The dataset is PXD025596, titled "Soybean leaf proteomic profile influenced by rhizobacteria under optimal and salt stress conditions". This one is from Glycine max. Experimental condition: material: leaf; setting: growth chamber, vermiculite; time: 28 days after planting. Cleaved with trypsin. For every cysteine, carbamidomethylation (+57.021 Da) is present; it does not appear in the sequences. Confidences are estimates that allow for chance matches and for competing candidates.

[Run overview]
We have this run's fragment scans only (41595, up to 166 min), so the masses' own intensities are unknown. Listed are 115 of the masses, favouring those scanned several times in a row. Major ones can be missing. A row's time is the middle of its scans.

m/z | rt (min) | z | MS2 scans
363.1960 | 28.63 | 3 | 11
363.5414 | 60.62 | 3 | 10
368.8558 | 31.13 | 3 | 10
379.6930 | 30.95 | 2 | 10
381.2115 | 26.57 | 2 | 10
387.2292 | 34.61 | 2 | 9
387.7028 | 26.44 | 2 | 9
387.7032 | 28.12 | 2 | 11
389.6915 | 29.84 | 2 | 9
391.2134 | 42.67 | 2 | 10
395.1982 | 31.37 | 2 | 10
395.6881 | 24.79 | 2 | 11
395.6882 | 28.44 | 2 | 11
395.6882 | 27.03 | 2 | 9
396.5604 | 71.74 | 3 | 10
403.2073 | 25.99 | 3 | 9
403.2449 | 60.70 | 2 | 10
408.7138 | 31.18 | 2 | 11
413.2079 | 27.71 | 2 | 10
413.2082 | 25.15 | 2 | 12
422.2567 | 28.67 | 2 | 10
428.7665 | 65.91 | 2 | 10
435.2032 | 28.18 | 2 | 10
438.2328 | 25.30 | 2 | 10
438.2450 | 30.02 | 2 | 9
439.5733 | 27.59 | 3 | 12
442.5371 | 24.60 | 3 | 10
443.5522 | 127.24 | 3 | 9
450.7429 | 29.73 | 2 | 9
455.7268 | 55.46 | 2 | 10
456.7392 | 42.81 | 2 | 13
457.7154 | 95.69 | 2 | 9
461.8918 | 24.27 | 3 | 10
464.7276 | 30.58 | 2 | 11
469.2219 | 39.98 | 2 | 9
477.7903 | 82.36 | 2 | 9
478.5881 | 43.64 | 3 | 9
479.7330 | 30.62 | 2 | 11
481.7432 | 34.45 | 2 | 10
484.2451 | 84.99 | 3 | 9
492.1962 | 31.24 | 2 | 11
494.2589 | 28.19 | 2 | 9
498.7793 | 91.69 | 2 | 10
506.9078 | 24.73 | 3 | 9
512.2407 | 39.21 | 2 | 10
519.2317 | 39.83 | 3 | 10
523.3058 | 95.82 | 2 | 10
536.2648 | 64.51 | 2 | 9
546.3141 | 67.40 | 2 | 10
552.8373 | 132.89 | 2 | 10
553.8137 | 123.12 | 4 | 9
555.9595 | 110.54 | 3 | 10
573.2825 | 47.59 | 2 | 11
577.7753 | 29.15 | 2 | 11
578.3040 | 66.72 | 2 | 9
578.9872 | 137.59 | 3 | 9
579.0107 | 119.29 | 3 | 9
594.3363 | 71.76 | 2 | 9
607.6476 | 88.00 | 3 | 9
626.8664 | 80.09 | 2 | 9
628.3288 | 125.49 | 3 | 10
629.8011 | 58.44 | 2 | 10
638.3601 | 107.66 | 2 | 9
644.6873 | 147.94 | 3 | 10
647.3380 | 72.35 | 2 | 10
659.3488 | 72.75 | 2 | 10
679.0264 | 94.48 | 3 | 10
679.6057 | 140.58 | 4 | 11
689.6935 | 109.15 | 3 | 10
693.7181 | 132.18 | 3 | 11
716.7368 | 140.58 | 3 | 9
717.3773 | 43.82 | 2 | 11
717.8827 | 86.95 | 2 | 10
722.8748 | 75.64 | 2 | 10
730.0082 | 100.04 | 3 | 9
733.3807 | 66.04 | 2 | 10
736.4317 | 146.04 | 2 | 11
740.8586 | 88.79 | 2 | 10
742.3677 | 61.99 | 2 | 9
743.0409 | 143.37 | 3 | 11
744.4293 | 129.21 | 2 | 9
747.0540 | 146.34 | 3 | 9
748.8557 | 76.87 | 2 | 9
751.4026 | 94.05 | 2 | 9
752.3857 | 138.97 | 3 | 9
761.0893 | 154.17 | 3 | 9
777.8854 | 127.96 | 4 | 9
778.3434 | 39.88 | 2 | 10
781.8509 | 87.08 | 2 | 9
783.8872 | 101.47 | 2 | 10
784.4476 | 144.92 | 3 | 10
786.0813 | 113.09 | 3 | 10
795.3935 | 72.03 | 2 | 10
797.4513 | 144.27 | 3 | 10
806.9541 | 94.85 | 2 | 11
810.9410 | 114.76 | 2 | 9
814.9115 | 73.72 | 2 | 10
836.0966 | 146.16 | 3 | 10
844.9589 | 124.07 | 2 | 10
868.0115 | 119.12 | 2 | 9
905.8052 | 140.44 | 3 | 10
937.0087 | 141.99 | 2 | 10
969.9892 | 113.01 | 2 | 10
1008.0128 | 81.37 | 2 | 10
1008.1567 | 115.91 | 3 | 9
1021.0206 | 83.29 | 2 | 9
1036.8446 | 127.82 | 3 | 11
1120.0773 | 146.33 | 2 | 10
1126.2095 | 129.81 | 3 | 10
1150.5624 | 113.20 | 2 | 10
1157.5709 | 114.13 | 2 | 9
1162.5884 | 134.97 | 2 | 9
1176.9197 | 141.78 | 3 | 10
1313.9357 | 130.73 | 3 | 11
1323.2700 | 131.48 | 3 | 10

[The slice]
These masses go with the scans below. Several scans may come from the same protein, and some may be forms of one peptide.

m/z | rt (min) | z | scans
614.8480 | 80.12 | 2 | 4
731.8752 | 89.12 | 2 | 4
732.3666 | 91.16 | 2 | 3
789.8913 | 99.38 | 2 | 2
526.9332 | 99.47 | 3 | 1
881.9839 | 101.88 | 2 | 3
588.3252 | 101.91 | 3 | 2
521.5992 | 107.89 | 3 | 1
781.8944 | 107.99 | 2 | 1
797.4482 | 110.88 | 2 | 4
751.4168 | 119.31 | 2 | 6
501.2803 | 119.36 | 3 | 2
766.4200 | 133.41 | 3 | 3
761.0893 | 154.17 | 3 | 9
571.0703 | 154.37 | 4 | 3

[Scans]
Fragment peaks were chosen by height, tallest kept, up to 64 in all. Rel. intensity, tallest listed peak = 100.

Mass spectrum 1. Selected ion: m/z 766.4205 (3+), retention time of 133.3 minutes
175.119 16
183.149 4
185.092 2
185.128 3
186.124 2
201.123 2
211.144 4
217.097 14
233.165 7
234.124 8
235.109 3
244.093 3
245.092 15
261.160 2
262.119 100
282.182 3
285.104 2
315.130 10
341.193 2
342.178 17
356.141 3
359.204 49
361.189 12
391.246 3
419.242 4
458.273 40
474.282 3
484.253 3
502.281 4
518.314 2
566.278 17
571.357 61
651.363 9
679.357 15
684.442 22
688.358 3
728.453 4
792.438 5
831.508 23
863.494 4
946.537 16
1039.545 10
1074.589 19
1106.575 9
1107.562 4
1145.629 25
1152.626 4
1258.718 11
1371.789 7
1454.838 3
Marked peaks:
ion	m/z
y1 +R	175.119
y3 +PS	359.204
y4 +V	458.273
y5 +L	571.357
y6 +I	684.442
y7 +F	831.508
y8 +D	946.537
y10 +GA	1074.589
y11 +A	1145.629
y12 +I	1258.718
y13 +I	1371.789
b2 +FN	262.119
b3 +V	361.189
b9	1039.545
b10 +I	1152.626
y3-H2O	341.193
y3-NH3	342.178
y14-CH4SO	1454.838
b2-NH3	245.092
a2	234.124
internal PL-CO	183.149
internal PS	185.092
internal LA	185.128
internal PL	211.144
internal FI-CO	233.165
internal GAD	244.093
internal FI	261.160
internal PLA	282.182
internal HM[Oxidation]	285.104
internal AGAD	315.130
internal AHM[Oxidation]	356.141
internal PLAH	419.242
internal PLAHM[Oxidation]	566.278
internal PLAHM[Oxidation]I	679.357
Call: FNVPLAHM[Oxidation]IIAGADFILVPSR
How sure: 99%
Source protein: Granule-bound starch synthase 1, chloroplastic/amyloplastic (LOC100817424, I1MKC8)

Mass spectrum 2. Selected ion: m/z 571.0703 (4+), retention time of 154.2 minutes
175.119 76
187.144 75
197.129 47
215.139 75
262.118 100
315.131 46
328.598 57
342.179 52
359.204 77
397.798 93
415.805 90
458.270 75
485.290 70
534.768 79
Against scan 1, this peptide measures about 15.99 Da lighter. Recurring here: scan 1's b2, y1, y3 and y4.
Marked peaks:
ion	m/z
y1 +R	175.119
y3 +PS	359.204
y4 +V	458.270
b2 +FN	262.118
y3-NH3	342.179
internal AGAD	315.131
Call: FNVPLAHMIIAGADFILVPSR
How sure: 60%
Source protein: Granule-bound starch synthase 1, chloroplastic/amyloplastic (LOC100817424, I1MKC8), if the peptide is right

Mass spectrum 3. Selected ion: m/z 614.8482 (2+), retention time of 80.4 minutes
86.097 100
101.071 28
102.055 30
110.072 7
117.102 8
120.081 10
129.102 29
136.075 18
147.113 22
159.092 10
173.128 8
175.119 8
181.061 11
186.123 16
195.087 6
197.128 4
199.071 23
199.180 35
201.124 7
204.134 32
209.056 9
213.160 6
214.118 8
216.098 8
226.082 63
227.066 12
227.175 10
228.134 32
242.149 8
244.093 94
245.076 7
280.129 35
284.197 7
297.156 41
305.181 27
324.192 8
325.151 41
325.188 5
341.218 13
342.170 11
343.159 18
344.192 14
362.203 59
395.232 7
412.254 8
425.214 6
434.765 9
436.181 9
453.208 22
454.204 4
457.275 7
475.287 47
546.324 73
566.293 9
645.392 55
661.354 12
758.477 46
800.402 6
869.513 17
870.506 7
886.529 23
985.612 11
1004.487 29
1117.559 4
Marked peaks:
ion	m/z
y1 +K	147.113
y2 +G	204.134
y3 +T	305.181
y4 +G	362.203
y5 +L	475.287
y6 +A	546.324
y7 +V	645.392
y8 +L	758.477
y9 +Q	886.529
y10 +V	985.612
b2 +EN	244.093
b3 +V	343.159
y1-H2O	129.102
y2-H2O	186.123
y4-H2O	344.192
y5-H2O	457.275
y9-NH3	869.513
y9-H2O++	434.765
b2-H2O	226.082
b2-NH3	227.066
b3-H2O	325.151
b4-H2O	453.208
b5-H2O	566.293
a1	102.055
a2	216.098
internal LV	213.160
internal NV	214.118
internal VQ	228.134
internal QL	242.149
internal LVA	284.197
internal VQL	341.218
internal QLVA	412.254
imm L/I	86.097
imm Q	101.071
Call: ENVQLVALGTGK
How sure: 99%
Source protein: Granule-bound starch synthase 1, chloroplastic/amyloplastic (LOC100817424, I1MKC8)

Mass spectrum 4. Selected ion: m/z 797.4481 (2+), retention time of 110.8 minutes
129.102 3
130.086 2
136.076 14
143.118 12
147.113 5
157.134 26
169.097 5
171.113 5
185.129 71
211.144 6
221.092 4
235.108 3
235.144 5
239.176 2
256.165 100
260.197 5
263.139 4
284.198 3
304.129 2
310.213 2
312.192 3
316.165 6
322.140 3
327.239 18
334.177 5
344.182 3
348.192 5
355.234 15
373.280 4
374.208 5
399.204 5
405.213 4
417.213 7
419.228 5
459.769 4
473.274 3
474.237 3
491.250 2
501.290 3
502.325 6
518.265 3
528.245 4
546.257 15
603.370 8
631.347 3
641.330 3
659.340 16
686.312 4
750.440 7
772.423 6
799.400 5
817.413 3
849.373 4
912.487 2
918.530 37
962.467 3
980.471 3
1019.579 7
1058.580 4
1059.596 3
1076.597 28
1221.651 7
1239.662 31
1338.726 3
Marked peaks:
ion	m/z
y1 +K	147.113
y2 +I	260.197
y3 +I	373.280
y4 +E	502.325
y5 +T	603.370
y6 +F	750.440
y8 +PA	918.530
y8++	459.769
y9 +T	1019.579
y10 +G	1076.597
y11 +Y	1239.662
y12 +V	1338.726
b2 +AL	185.129
b3 +A	256.165
b4 +V	355.234
y1-H2O	129.102
y1-NH3	130.086
y9-H2O++	501.290
y10-H2O	1058.580
y11-H2O	1221.651
a2	157.134
a4	327.239
internal AV-CO	143.118
internal PA	169.097
internal AV	171.113
internal YG	221.092
internal VY-CO	235.144
internal VY	263.139
internal LAV	284.198
internal YGT-H2O	304.129
internal PAF	316.165
internal YGT	322.140
internal AVY	334.177
internal TEI	344.182
internal TPAF	417.213
internal FTEI	491.250
internal PAFTE	546.257
internal PAFTEI	659.340
imm Y	136.076
Call: ALAVYGTPAFTEIIK
How sure: 99%
Source protein: Granule-bound starch synthase 1, chloroplastic/amyloplastic (LOC100817424, I1MKC8)

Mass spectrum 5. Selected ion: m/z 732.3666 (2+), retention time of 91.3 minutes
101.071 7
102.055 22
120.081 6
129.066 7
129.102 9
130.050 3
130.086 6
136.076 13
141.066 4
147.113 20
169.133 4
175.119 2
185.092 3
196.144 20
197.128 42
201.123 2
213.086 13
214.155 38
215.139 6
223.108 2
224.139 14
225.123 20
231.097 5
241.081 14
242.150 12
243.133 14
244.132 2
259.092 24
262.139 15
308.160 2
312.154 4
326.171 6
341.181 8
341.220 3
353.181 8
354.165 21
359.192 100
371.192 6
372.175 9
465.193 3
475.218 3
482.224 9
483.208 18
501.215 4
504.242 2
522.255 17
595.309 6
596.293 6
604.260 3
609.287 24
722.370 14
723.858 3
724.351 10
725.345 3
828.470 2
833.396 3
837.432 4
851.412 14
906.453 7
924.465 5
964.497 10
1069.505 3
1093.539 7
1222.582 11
Marked peaks:
ion	m/z
y1 +K	147.113
y2 +D	262.139
y3 +P	359.192
y4 +Y	522.255
y5 +S	609.287
y6 +I	722.370
y7 +E	851.412
y8 +L	964.497
y9 +E	1093.539
y10 +E	1222.582
b2 +QL	242.150
b3 +E	371.192
y1-H2O	129.102
y1-NH3	130.086
y2-H2O	244.132
y3-H2O	341.181
y4-H2O	504.242
y7-H2O	833.396
b2-H2O	224.139
b2-NH3	225.123
b3-H2O	353.181
b3-NH3	354.165
b4-H2O	482.224
b4-NH3	483.208
b5-H2O	595.309
b5-NH3	596.293
b6-H2O	724.351
b7-H2O	837.432
b8-H2O	924.465
a1	101.071
a2	214.155
precursor-NH3++	723.858
internal PD-CO	185.092
internal IS	201.123
internal PD	213.086
internal LE-CO	215.139
internal EE-CO	231.097
internal EE-H2O	241.081
internal LE	243.133
internal EE	259.092
internal LEE	372.175
internal EELE	501.215
imm E	102.055
imm Y	136.076
Call: QLEELEISYPDK
How sure: 99%
Source protein: Granule-bound starch synthase 1, chloroplastic/amyloplastic (LOC100817424, I1MKC8) (or a close relative)

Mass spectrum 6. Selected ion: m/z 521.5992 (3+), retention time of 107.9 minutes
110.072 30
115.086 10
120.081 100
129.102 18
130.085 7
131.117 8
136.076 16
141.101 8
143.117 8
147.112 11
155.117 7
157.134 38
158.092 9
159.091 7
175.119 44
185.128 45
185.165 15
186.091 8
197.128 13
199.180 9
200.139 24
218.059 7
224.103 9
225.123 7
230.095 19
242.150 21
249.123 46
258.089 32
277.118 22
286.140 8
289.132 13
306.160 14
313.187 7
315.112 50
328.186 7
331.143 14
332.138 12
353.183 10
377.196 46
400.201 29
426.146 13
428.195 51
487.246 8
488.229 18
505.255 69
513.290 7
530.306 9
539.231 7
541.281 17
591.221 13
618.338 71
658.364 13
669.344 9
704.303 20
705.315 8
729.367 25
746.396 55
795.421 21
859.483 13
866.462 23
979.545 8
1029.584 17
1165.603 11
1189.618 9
Marked peaks:
ion	m/z
y1 +R	175.119
y2 +M	306.160
y3 +A	377.196
y4 +Q	505.255
y5 +L	618.338
y6 +Q	746.396
y7 +I	859.483
y9 +GL	1029.584
y10 +C	1189.618
b2 +FE	277.118
b5 +PCG	591.221
b6 +L	704.303
y1-NH3	158.092
y2-NH3	289.132
y4-H2O	487.246
y4-NH3	488.229
y6-NH3	729.367
a2	249.123
internal CG	218.059
internal PC-CO	230.095
internal IQ	242.150
internal PC	258.089
internal LQA	313.187
internal PCG	315.112
internal CGL	331.143
internal PCGL	428.195
internal PCGLI	541.281
imm F	120.081
Call: FEPCGLIQLQAMR
How sure: 99%
Source protein: Granule-bound starch synthase 1, chloroplastic/amyloplastic (LOC100817424, I1MKC8)

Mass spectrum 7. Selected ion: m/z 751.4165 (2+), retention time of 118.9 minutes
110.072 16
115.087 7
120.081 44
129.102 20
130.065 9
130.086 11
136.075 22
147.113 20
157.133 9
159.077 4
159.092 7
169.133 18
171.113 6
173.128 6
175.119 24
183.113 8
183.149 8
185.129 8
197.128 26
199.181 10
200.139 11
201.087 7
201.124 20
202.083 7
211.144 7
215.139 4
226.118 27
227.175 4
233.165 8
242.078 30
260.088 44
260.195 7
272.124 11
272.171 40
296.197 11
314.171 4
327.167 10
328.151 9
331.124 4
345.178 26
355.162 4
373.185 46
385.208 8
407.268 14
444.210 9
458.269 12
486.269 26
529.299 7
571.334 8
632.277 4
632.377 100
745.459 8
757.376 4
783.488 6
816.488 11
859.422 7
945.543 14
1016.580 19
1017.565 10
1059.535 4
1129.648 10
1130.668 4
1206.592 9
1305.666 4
Marked peaks:
ion	m/z
y1 +K	147.113
y2 +I	260.195
y3 +F	407.268
y5 +PQ	632.377
y6 +I	745.459
y7 +A	816.488
y8 +E	945.543
y9 +A	1016.580
y10 +L	1129.648
b3 +GSD	260.088
b8	757.376
y1-H2O	129.102
y1-NH3	130.086
b3-H2O	242.078
b4-H2O	355.162
internal AEA	272.124
internal LAE	314.171
internal PQF	373.185
internal LAEA	385.208
internal IPQF	486.269
imm F	120.081
Call: GSDILAEAIPQFIK
How sure: 99%
Source protein: Granule-bound starch synthase 1, chloroplastic/amyloplastic (LOC100817424, I1MKC8)

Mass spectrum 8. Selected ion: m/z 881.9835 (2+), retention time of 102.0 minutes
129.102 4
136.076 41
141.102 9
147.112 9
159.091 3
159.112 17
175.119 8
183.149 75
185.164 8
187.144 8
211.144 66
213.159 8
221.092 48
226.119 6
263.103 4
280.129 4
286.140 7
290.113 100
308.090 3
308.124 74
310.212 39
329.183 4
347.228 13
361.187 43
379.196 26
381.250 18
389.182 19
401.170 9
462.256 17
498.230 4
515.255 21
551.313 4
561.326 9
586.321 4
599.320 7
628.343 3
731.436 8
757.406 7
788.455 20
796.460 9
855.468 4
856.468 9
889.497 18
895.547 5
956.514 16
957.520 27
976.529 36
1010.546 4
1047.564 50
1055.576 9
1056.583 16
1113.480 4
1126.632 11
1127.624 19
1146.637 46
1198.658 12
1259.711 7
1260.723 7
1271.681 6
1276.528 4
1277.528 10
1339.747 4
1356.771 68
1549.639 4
Marked peaks:
ion	m/z
y1 +K	147.112
y3 +TV	347.228
y4 +D	462.256
y5 +V	561.326
y7 +GL	731.436
y8 +G	788.455
y9 +T	889.497
y10 +S	976.529
y11 +A	1047.564
y12 +V	1146.637
y13 +I	1259.711
y14 +P	1356.771
b2 +YG	221.092
b3 +S	308.124
y1-H2O	129.102
y14-NH3	1339.747
b3-H2O	290.113
b4-H2O	389.182
b6-H2O	599.320
a3	280.129
internal PI-CO	183.149
internal IV-CO	185.164
internal PI	211.144
internal IV	213.159
internal VPI	310.212
internal TGGL	329.183
internal PIVA	381.250
imm Y	136.076
y13 isotope	1260.723
Call: YGSVPIVASTGGLVDTVK
How sure: 99%
Source protein: Granule-bound starch synthase 1, chloroplastic/amyloplastic (LOC100817424, I1MKC8)
Probably mixed in: DGIDYAAVTVQLPGGER, charge 2, m/z 880.94; its peaks: y1 175.119, b3 286.140, b4 401.170, y5 515.255, y6 628.343, y8 855.468, y9 956.514

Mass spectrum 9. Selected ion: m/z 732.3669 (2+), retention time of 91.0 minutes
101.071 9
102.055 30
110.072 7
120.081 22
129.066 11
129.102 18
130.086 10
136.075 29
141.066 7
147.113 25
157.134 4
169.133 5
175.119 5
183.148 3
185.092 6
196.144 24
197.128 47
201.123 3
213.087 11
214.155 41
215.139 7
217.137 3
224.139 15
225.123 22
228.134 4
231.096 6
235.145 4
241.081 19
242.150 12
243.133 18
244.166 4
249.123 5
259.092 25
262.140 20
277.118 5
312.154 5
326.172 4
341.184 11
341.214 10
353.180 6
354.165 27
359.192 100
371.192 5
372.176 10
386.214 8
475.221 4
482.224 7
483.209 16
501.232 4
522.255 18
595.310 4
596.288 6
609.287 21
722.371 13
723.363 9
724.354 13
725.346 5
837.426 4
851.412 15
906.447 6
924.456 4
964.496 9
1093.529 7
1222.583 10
The same precursor as scan 5 and at about the same time. Shared peaks include scan 5's y2, y3, y4, y5, y6, y7, y8 and y10.
Marked peaks:
ion	m/z
y1 +K	147.113
y2 +D	262.140
y3 +P	359.192
y4 +Y	522.255
y5 +S	609.287
y6 +I	722.371
y7 +E	851.412
y8 +L	964.496
y10 +EE	1222.583
b2 +QL	242.150
b3 +E	371.192
y1-H2O	129.102
y1-NH3	130.086
y3-H2O	341.184
b2-H2O	224.139
b2-NH3	225.123
b3-H2O	353.180
b3-NH3	354.165
b4-H2O	482.224
b4-NH3	483.209
b5-H2O	595.310
b5-NH3	596.288
b6-H2O	724.354
a1	101.071
a2	214.155
precursor-H2O++	723.363
internal PD-CO	185.092
internal IS	201.123
internal PD	213.087
internal LE-CO	215.139
internal EE-CO	231.096
internal EE-H2O	241.081
internal LE	243.133
internal EE	259.092
internal LEE	372.176
imm E	102.055
imm Y	136.075
Call: QLEELEISYPDK
How sure: 99%
Source protein: Granule-bound starch synthase 1, chloroplastic/amyloplastic (LOC100817424, I1MKC8) (or a close relative)

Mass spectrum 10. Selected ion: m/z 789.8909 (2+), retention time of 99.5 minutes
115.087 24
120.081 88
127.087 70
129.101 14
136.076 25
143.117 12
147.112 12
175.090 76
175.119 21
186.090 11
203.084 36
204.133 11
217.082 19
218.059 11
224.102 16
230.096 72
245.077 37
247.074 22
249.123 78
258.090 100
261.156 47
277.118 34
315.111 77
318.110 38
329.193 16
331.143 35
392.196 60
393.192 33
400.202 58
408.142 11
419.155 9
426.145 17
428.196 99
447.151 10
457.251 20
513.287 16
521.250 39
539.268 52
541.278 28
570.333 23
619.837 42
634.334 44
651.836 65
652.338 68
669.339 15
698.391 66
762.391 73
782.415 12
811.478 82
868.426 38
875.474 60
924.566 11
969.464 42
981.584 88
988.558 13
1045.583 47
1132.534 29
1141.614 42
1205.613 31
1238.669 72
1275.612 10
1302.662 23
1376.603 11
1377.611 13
Compared with scan 6, the neutral mass is about 15.99 Da heavier. The peaks in common include that scan's b2 and y1. Shifted by that mass: that scan's y3 to 393.192, y4 to 521.250, y5 to 634.334, y6 to 762.391, y7 to 875.474.
Marked peaks:
ion	m/z
y1 +R	175.119
y3 +AM[Oxidation]	393.192
y4 +Q	521.250
y5 +L	634.334
y6 +Q	762.391
y7 +I	875.474
y8 +L	988.558
y9 +G	1045.583
y10 +C	1205.613
y11 +P	1302.662
y11++	651.836
b2 +FE	277.118
y3-CH4SO	329.193
y4-CH4SO	457.251
y5-CH4SO	570.333
y6-CH4SO	698.391
y7-CH4SO	811.478
y8-CH4SO	924.566
y9-CH4SO	981.584
y10-CH4SO	1141.614
y11-CH4SO	1238.669
y11-CH4SO++	619.837
a2	249.123
internal PCG	315.111
internal CGL	331.143
internal PCGL	428.196
internal PCGLI	541.278
internal PCGLIQ	669.339
imm F	120.081
y11++ isotope	652.338
Call: FEPCGLIQLQAM[Oxidation]R
How sure: 99%
Source protein: Granule-bound starch synthase 1, chloroplastic/amyloplastic (LOC100817424, I1MKC8)
Probably mixed in: AMDEYTSEIFMGGK, charge 2, m/z 789.84; its peaks: y1 147.112, b2 203.084, y2 204.133, y3 261.156, b3 318.110, y4 392.196, b4 447.151, y5 539.268, y8 868.426, y9 969.464, y10 1132.534, y12 1376.603

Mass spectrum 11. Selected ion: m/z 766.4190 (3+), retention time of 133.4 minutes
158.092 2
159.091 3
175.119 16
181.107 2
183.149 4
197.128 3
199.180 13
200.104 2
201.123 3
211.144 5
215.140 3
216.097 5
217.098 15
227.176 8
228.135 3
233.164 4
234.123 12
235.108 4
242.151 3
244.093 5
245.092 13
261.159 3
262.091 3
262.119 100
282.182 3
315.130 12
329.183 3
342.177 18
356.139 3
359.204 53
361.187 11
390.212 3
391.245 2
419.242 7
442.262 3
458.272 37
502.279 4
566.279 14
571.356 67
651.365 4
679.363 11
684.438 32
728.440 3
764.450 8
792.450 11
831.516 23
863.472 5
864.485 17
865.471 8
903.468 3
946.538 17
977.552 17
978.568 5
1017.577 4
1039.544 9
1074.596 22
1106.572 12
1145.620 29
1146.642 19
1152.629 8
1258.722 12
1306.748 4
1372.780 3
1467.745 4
The same precursor as scan 1 and at about the same time. Shared peaks include scan 1's y4, y5, y6, y7, y8, y10, y11 and y12.
Marked peaks:
ion	m/z
y1 +R	175.119
y3 +PS	359.204
y4 +V	458.272
y5 +L	571.356
y6 +I	684.438
y7 +F	831.516
y8 +D	946.538
y9 +A	1017.577
y10 +G	1074.596
y11 +A	1145.620
y12 +I	1258.722
b2 +FN	262.119
b3 +V	361.187
b7++	390.212
b9 +M[Oxidation]I	1039.544
b10 +I	1152.629
y1-NH3	158.092
y3-NH3	342.177
b2-NH3	245.092
a2	234.123
internal PL-CO	183.149
internal VP	197.128
internal II-CO	199.180
internal AGA	200.104
internal PL	211.144
internal II	227.176
internal FI-CO	233.164
internal IAG	242.151
internal GAD	244.093
internal FI	261.159
internal PLA	282.182
internal AGAD	315.130
internal AHM[Oxidation]	356.139
internal PLAH	419.242
internal PLAHM[Oxidation]	566.279
internal PLAHM[Oxidation]I	679.363
Call: FNVPLAHM[Oxidation]IIAGADFILVPSR
How sure: 99%
Source protein: Granule-bound starch synthase 1, chloroplastic/amyloplastic (LOC100817424, I1MKC8)

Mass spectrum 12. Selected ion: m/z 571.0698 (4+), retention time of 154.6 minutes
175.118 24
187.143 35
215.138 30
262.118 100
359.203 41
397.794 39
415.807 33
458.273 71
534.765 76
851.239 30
Against scan 11, the neutral mass is about 15.99 Da lighter. Recurring here: that scan's b2, y1, y3 and y4.
Marked peaks:
ion	m/z
y1 +R	175.118
y3 +PS	359.203
y4 +V	458.273
b2 +FN	262.118
Call: FNVPLAHMIIAGADFILVPSR
How sure: 60%
Source protein: Granule-bound starch synthase 1, chloroplastic/amyloplastic (LOC100817424, I1MKC8), if the peptide is right

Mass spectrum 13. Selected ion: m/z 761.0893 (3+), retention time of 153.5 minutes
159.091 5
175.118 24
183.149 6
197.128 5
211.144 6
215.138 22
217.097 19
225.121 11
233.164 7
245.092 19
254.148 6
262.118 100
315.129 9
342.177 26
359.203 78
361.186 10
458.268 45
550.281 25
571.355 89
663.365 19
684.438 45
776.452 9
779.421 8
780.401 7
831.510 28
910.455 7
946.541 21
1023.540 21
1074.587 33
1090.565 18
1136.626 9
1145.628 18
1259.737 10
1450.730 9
Relative to scan 11, this peptide measures about 15.99 Da lighter. Recurring here: scan 11's y3, y4, y5, y6, y7, y8, y10 and y11. Shifted by that mass: scan 11's b9 to 1023.540, b10 to 1136.626.
Marked peaks:
ion	m/z
y1 +R	175.118
y3 +PS	359.203
y4 +V	458.268
y5 +L	571.355
y6 +I	684.438
y7 +F	831.510
y8 +D	946.541
y10 +GA	1074.587
y11 +A	1145.628
b2 +FN	262.118
b3 +V	361.186
b7	779.421
b8 +M	910.455
b9 +I	1023.540
b10 +I	1136.626
y3-NH3	342.177
b2-NH3	245.092
internal PL-CO	183.149
internal VP	197.128
internal PL	211.144
internal AGAD	315.129
internal PLAHM	550.281
internal PLAHMI	663.365
Call: FNVPLAHMIIAGADFILVPSR
How sure: 99%
Source protein: Granule-bound starch synthase 1, chloroplastic/amyloplastic (LOC100817424, I1MKC8)

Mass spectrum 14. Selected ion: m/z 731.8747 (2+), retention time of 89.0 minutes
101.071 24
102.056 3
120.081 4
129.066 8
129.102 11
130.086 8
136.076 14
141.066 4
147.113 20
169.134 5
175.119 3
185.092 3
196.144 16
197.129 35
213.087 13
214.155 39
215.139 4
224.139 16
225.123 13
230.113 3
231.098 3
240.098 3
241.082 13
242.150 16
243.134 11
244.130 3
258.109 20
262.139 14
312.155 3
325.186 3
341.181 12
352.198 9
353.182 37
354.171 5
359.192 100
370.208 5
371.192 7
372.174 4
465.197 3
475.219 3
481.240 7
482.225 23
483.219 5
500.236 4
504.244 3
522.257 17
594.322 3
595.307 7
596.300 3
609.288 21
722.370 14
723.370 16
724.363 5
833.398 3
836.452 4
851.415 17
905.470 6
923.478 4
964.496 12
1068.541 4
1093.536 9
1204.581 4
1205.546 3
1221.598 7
Marked peaks:
ion	m/z
y1 +K	147.113
y2 +D	262.139
y3 +P	359.192
y4 +Y	522.257
y5 +S	609.288
y6 +I	722.370
y7 +E	851.415
y8 +L	964.496
y9 +E	1093.536
y10 +Q	1221.598
b2 +QL	242.150
b3 +Q	370.208
y1-H2O	129.102
y1-NH3	130.086
y2-H2O	244.130
y3-H2O	341.181
y4-H2O	504.244
y7-H2O	833.398
y10-NH3	1204.581
b2-H2O	224.139
b2-NH3	225.123
b3-H2O	352.198
b3-NH3	353.182
b4-H2O	481.240
b4-NH3	482.225
b5-H2O	594.322
b5-NH3	595.307
b7-H2O	836.452
b8-H2O	923.478
a1	101.071
a2	214.155
internal PD-CO	185.092
internal PD	213.087
internal EL-CO	215.139
internal QE-CO	230.113
internal QE-H2O	240.098
internal EL	243.134
internal QE	258.109
internal LQE	371.192
internal ELE	372.174
internal QELE	500.236
imm E	102.056
imm Y	136.076
Call: QLQELEISYPDK
How sure: 99%
Source protein: Granule-bound starch synthase 1, chloroplastic/amyloplastic (LOC100817424, I1MKC8)

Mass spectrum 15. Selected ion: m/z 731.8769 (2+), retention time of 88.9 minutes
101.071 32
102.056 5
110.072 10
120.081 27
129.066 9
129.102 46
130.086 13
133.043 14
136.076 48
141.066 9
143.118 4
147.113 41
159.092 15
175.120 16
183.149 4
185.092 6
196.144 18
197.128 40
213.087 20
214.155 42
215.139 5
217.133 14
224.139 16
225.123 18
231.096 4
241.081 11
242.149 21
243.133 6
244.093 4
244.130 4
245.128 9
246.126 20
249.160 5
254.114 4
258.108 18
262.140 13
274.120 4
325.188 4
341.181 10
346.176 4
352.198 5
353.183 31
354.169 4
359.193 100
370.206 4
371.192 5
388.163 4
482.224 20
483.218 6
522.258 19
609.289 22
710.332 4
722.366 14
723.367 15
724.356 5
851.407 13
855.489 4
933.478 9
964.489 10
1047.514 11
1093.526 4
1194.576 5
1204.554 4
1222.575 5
Same precursor as scan 14 and at about the same time. Recurring here: scan 14's y2, y3, y4, y5, y6, y7, y8 and y9.
Marked peaks:
ion	m/z
y1 +K	147.113
y2 +D	262.140
y3 +P	359.193
y4 +Y	522.258
y5 +S	609.289
y6 +I	722.366
y7 +E	851.407
y8 +L	964.489
y9 +E	1093.526
b2 +QL	242.149
b3 +Q	370.206
y1-H2O	129.102
y1-NH3	130.086
y2-H2O	244.130
y3-H2O	341.181
y10-NH3	1204.554
b2-H2O	224.139
b2-NH3	225.123
b3-H2O	352.198
b3-NH3	353.183
b4-NH3	482.224
b6-NH3	724.356
a1	101.071
a2	214.155
precursor-NH3++	723.367
internal PD-CO	185.092
internal PD	213.087
internal EL-CO	215.139
internal EL	243.133
internal QE	258.108
internal LQE	371.192
imm E	102.056
imm Y	136.076
Call: QLQELEISYPDK
How sure: 99%
Source protein: Granule-bound starch synthase 1, chloroplastic/amyloplastic (LOC100817424, I1MKC8)

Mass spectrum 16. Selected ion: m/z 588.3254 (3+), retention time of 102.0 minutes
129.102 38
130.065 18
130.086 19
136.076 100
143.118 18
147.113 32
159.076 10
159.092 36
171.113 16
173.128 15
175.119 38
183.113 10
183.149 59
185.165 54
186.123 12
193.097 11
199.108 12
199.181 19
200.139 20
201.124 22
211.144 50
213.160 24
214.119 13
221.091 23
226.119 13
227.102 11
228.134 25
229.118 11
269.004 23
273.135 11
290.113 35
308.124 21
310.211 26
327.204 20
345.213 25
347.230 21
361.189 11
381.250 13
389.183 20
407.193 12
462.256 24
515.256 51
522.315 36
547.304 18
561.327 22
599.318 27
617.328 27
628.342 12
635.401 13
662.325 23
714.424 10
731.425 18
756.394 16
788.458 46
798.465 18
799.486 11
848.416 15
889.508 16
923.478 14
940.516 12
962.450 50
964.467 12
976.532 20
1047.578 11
The same neutral mass as scan 8, at another charge and at about the same time. The peaks in common include that scan's y3, y4, y5, y7, y8, y9, y10 and y11.
Marked peaks:
ion	m/z
y1 +K	147.113
y3 +TV	347.230
y4 +D	462.256
y5 +V	561.327
y7 +GL	731.425
y8 +G	788.458
y9 +T	889.508
y10 +S	976.532
y11 +A	1047.578
b2 +YG	221.091
b3 +S	308.124
b4 +V	407.193
b6 +PI	617.328
y1-H2O	129.102
y1-NH3	130.086
b3-H2O	290.113
b4-H2O	389.183
b6-H2O	599.318
a2	193.097
internal GGL	228.134
internal VPI	310.211
internal GGLV	327.204
internal PIVA	381.250
imm Y	136.076
Call: YGSVPIVASTGGLVDTVK
How sure: 99%
Source protein: Granule-bound starch synthase 1, chloroplastic/amyloplastic (LOC100817424, I1MKC8)

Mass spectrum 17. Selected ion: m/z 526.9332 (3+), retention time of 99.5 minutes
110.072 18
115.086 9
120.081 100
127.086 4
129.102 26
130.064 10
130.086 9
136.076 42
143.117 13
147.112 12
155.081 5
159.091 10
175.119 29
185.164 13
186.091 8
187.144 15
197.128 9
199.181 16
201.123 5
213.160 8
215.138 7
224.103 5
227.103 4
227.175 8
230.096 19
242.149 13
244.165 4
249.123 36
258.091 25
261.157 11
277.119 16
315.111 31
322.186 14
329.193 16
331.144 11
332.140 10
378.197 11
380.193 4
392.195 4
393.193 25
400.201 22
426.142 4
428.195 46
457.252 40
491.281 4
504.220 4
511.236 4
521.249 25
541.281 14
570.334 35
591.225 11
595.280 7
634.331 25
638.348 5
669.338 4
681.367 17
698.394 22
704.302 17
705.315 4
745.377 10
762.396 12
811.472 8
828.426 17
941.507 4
Same neutral mass as scan 10, in a different charge state and at about the same time. Recurring here: that scan's b2, y1, y3, y4, y5 and y6.
Marked peaks:
ion	m/z
y1 +R	175.119
y3 +AM[Oxidation]	393.193
y4 +Q	521.249
y5 +L	634.331
y6 +Q	762.396
b2 +FE	277.119
b5 +PCG	591.225
b6 +L	704.302
y3-CH4SO	329.193
y4-CH4SO	457.252
y4-NH3	504.220
y5-CH4SO	570.334
y6-CH4SO	698.394
y6-NH3	745.377
a2	249.123
internal PCG	315.111
internal CGL	331.144
internal PCGL	428.195
internal PCGLI	541.281
internal PCGLIQ	669.338
imm F	120.081
Call: FEPCGLIQLQAM[Oxidation]R
How sure: 90%
Source protein: Granule-bound starch synthase 1, chloroplastic/amyloplastic (LOC100817424, I1MKC8)

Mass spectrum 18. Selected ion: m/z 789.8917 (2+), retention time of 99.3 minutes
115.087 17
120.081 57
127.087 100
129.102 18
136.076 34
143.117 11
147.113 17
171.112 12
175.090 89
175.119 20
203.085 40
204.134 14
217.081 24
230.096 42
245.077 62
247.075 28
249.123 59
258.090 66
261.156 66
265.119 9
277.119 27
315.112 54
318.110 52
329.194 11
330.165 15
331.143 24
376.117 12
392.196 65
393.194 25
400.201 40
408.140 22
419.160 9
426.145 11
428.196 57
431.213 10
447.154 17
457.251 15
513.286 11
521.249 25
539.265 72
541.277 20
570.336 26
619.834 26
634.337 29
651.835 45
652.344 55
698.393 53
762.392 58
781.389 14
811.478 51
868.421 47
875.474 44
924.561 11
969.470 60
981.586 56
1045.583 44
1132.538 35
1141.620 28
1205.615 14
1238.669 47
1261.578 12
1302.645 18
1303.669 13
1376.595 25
The same precursor as scan 10 and at about the same time. The peaks in common include that scan's y3, y4, y5, y6, y7, y9, y10 and y11++.
Marked peaks:
ion	m/z
y1 +R	175.119
y3 +AM[Oxidation]	393.194
y4 +Q	521.249
y5 +L	634.337
y6 +Q	762.392
y7 +I	875.474
y9 +GL	1045.583
y10 +C	1205.615
y11++ +P	651.835
b2 +FE	277.119
y3-CH4SO	329.194
y4-CH4SO	457.251
y5-CH4SO	570.336
y6-CH4SO	698.393
y7-CH4SO	811.478
y8-CH4SO	924.561
y9-CH4SO	981.586
y10-CH4SO	1141.620
y11-CH4SO	1238.669
y11-CH4SO++	619.834
a2	249.123
internal PCG	315.112
internal CGL	331.143
internal PCGL	428.196
internal PCGLI	541.277
imm F	120.081
Call: FEPCGLIQLQAM[Oxidation]R
How sure: 99%
Source protein: Granule-bound starch synthase 1, chloroplastic/amyloplastic (LOC100817424, I1MKC8)
Probably mixed in: AMDEYTSEIFMGGK, charge 2, m/z 789.84; its peaks: y1 147.113, b2 203.085, y2 204.134, y3 261.156, b3 318.110, y4 392.196, b4 447.154, y5 539.265, y6 652.344, y7 781.389, y8 868.421, y9 969.470, y10 1132.538, y11 1261.578, y12 1376.595

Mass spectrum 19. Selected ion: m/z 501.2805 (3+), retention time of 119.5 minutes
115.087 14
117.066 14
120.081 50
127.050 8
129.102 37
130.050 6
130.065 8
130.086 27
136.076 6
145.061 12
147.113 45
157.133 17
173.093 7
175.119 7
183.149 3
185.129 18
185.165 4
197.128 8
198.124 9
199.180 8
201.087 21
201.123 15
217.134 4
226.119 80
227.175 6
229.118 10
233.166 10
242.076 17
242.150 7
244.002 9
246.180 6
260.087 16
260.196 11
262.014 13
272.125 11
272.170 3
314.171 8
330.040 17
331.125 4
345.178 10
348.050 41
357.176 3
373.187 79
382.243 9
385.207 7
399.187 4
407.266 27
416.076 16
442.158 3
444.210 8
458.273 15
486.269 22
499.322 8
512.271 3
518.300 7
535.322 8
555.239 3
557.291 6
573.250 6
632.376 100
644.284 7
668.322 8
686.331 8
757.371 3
Same neutral mass as scan 7, at another charge. The peaks in common include scan 7's b3, b8, y1, y2, y3 and y5.
Marked peaks:
ion	m/z
y1 +K	147.113
y2 +I	260.196
y3 +F	407.266
y4 +Q	535.322
y5 +P	632.376
b2 +GS	145.061
b3 +D	260.087
b6 +ILA	557.291
b7 +E	686.331
b8 +A	757.371
y1-H2O	129.102
y1-NH3	130.086
y4-NH3	518.300
b2-H2O	127.050
b3-H2O	242.076
b7-H2O	668.322
a2	117.066
internal AEA	272.125
internal LAE	314.171
internal PQF	373.187
internal LAEA	385.207
internal IPQF	486.269
imm F	120.081
Call: GSDILAEAIPQFIK
How sure: 99%
Source protein: Granule-bound starch synthase 1, chloroplastic/amyloplastic (LOC100817424, I1MKC8)

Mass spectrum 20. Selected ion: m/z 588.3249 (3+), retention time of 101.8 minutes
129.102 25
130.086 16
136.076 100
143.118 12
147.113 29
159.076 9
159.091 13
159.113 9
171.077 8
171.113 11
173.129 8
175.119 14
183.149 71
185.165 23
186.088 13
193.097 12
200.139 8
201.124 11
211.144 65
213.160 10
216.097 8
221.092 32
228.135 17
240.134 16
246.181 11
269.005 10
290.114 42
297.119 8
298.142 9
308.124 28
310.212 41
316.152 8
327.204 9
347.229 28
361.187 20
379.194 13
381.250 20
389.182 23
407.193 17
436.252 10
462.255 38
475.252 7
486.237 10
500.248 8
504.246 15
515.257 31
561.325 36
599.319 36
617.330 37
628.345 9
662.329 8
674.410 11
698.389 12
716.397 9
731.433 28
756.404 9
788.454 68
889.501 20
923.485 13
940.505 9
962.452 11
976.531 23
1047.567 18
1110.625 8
The same neutral mass as scan 8, at another charge and at about the same time. The peaks in common include that scan's y3, y4, y5, y7, y8, y9, y10 and y11.
Marked peaks:
ion	m/z
y1 +K	147.113
y2 +V	246.181
y3 +T	347.229
y4 +D	462.255
y5 +V	561.325
y6 +L	674.410
y7 +G	731.433
y8 +G	788.454
y9 +T	889.501
y10 +S	976.531
y11 +A	1047.567
b2 +YG	221.092
b3 +S	308.124
b4 +V	407.193
b5 +P	504.246
b6 +I	617.330
b7 +V	716.397
y1-H2O	129.102
y1-NH3	130.086
y9-H2O++	436.252
b3-H2O	290.114
b4-H2O	389.182
b5-H2O	486.237
b6-H2O	599.319
b7-H2O	698.389
a2	193.097
internal VA-CO	143.118
internal AS	159.076
internal VA	171.113
internal TV-CO	173.129
internal PI-CO	183.149
internal IV-CO	185.165
internal TV	201.124
internal PI	211.144
internal IV	213.160
internal TGG	216.097
internal GGL	228.135
internal VDT-H2O	298.142
internal VPI	310.212
internal VDT	316.152
internal GGLV	327.204
internal PIVA	381.250
imm Y	136.076
Call: YGSVPIVASTGGLVDTVK
How sure: 99%
Source protein: Granule-bound starch synthase 1, chloroplastic/amyloplastic (LOC100817424, I1MKC8)

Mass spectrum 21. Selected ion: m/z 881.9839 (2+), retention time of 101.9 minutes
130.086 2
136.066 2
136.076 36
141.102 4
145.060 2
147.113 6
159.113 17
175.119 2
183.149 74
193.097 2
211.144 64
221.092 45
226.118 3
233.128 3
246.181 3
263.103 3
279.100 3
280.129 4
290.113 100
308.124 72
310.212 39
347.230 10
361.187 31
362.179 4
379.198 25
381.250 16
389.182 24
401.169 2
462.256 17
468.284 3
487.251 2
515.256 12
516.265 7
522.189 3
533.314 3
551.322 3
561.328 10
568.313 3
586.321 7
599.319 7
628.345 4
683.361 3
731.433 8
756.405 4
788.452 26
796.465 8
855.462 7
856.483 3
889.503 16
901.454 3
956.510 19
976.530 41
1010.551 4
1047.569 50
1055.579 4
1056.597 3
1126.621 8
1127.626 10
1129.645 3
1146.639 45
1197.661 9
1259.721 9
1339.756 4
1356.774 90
The same neutral mass as scan 20, in a different charge state and at about the same time. Shared peaks include that scan's y3, y4, y5, y7, y8, y9, y10 and y11.
Marked peaks:
ion	m/z
y1 +K	147.113
y2 +V	246.181
y3 +T	347.230
y4 +D	462.256
y5 +V	561.328
y7 +GL	731.433
y8 +G	788.452
y9 +T	889.503
y10 +S	976.530
y11 +A	1047.569
y12 +V	1146.639
y13 +I	1259.721
y14 +P	1356.774
b2 +YG	221.092
b3 +S	308.124
y1-NH3	130.086
y14-NH3	1339.756
b3-H2O	290.113
b4-H2O	389.182
b6-H2O	599.319
a2	193.097
a3	280.129
internal GS	145.060
internal PI-CO	183.149
internal PI	211.144
internal VPI	310.212
internal PIVA	381.250
internal PIVAS	468.284
imm Y	136.076
Call: YGSVPIVASTGGLVDTVK
How sure: 99%
Source protein: Granule-bound starch synthase 1, chloroplastic/amyloplastic (LOC100817424, I1MKC8)
Probably mixed in: DGIDYAAVTVQLPGGER, charge 2, m/z 880.94; its peaks: y1 175.119, b4 401.169, y5 515.256, y6 628.345, y7 756.405, y10 1055.579, y11 1126.621, y12 1197.661

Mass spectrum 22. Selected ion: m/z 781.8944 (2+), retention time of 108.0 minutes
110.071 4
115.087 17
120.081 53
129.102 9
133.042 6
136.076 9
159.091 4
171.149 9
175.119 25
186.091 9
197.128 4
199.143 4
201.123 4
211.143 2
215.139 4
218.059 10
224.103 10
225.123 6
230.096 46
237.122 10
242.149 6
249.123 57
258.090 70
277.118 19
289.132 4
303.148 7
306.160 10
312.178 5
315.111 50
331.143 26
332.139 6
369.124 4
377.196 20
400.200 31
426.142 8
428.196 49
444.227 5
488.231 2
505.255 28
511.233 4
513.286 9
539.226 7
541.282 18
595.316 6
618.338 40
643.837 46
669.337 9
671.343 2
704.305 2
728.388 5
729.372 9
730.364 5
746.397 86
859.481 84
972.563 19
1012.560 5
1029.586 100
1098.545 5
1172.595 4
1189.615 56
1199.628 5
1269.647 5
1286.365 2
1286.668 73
The same neutral mass as scan 6, at another charge and at about the same time. Recurring here: that scan's y2, y3, y4, y5, y6, y7, y9 and y10.
Marked peaks:
ion	m/z
y1 +R	175.119
y2 +M	306.160
y3 +A	377.196
y4 +Q	505.255
y5 +L	618.338
y6 +Q	746.397
y7 +I	859.481
y8 +L	972.563
y9 +G	1029.586
y10 +C	1189.615
y10++	595.316
y11 +P	1286.668
y11++	643.837
b2 +FE	277.118
b6	704.305
y2-NH3	289.132
y4-NH3	488.231
y6-NH3	729.372
y9-NH3	1012.560
y10-NH3	1172.595
y11-NH3	1269.647
a2	249.123
internal CG	218.059
internal PC-CO	230.096
internal IQ	242.149
internal PC	258.090
internal PCG	315.111
internal CGL	331.143
internal PCGL	428.196
internal CGLI	444.227
internal PCGLI	541.282
internal PCGLIQ	669.337
imm F	120.081
imm C(cam)	133.042
Call: FEPCGLIQLQAMR
How sure: 99%
Source protein: Granule-bound starch synthase 1, chloroplastic/amyloplastic (LOC100817424, I1MKC8)

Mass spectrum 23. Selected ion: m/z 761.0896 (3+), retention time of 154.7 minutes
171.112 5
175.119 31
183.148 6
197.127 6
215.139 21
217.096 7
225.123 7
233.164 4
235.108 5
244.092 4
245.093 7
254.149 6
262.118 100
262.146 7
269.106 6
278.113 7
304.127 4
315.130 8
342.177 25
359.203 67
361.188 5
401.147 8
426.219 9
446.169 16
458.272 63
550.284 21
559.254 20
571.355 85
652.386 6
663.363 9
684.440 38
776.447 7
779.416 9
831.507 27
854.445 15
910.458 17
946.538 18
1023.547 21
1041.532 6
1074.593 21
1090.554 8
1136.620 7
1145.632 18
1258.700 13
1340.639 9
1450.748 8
The same precursor as scan 13. Shared peaks include scan 13's y3, y4, y5, y6, y7, y8, y10 and y11.
Marked peaks:
ion	m/z
y1 +R	175.119
y3 +PS	359.203
y4 +V	458.272
y5 +L	571.355
y6 +I	684.440
y7 +F	831.507
y8 +D	946.538
y10 +GA	1074.593
y11 +A	1145.632
y12 +I	1258.700
b2 +FN	262.118
b3 +V	361.188
b7	779.416
b8 +M	910.458
b9 +I	1023.547
b10 +I	1136.620
b14	1450.748
y3-NH3	342.177
b2-NH3	245.093
internal VP	197.127
internal GAD	244.092
internal HM	269.106
internal AGAD	315.130
internal PLAHMI	663.363
Call: FNVPLAHMIIAGADFILVPSR
How sure: 99%
Source protein: Granule-bound starch synthase 1, chloroplastic/amyloplastic (LOC100817424, I1MKC8)

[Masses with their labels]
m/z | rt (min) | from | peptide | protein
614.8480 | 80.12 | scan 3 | ENVQLVALGTGK | Granule-bound starch synthase 1, chloroplastic/amyloplastic (I1MKC8)
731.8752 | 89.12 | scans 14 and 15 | QLQELEISYPDK | Granule-bound starch synthase 1, chloroplastic/amyloplastic (I1MKC8)
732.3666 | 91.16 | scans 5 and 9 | QLEELEISYPDK | Granule-bound starch synthase 1, chloroplastic/amyloplastic (I1MKC8) (or a close relative)
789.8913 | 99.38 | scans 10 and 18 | FEPCGLIQLQAM[Oxidation]R | Granule-bound starch synthase 1, chloroplastic/amyloplastic (I1MKC8)
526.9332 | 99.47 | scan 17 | FEPCGLIQLQAM[Oxidation]R | Granule-bound starch synthase 1, chloroplastic/amyloplastic (I1MKC8)
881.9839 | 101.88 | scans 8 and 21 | YGSVPIVASTGGLVDTVK | Granule-bound starch synthase 1, chloroplastic/amyloplastic (I1MKC8)
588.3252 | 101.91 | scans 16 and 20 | YGSVPIVASTGGLVDTVK | Granule-bound starch synthase 1, chloroplastic/amyloplastic (I1MKC8)
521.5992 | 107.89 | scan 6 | FEPCGLIQLQAMR | Granule-bound starch synthase 1, chloroplastic/amyloplastic (I1MKC8)
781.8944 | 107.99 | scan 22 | FEPCGLIQLQAMR | Granule-bound starch synthase 1, chloroplastic/amyloplastic (I1MKC8)
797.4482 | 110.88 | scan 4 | ALAVYGTPAFTEIIK | Granule-bound starch synthase 1, chloroplastic/amyloplastic (I1MKC8)
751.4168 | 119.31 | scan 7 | GSDILAEAIPQFIK | Granule-bound starch synthase 1, chloroplastic/amyloplastic (I1MKC8)
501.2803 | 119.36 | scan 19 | GSDILAEAIPQFIK | Granule-bound starch synthase 1, chloroplastic/amyloplastic (I1MKC8)
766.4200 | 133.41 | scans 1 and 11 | FNVPLAHM[Oxidation]IIAGADFILVPSR | Granule-bound starch synthase 1, chloroplastic/amyloplastic (I1MKC8)
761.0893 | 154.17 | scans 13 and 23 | FNVPLAHMIIAGADFILVPSR | Granule-bound starch synthase 1, chloroplastic/amyloplastic (I1MKC8)
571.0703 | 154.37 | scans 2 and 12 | FNVPLAHMIIAGADFILVPSR (uncertain) | Granule-bound starch synthase 1, chloroplastic/amyloplastic (I1MKC8), if the peptide is right

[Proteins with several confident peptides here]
- Scans 1, 3, 4, 5, 6, 7, 8, 9, 10, 11, 13, 14, 15, 16, 17, 18, 19, 20, 21, 22 and 23: 8 peptides of Granule-bound starch synthase 1, chloroplastic/amyloplastic (LOC100817424, I1MKC8). These scans cover residues 424-449, 455-466, 473-524 and 557-571 of its 619 residues. 1 of the peptides could also come from a close relative. Scans 2 and 12 may belong here too.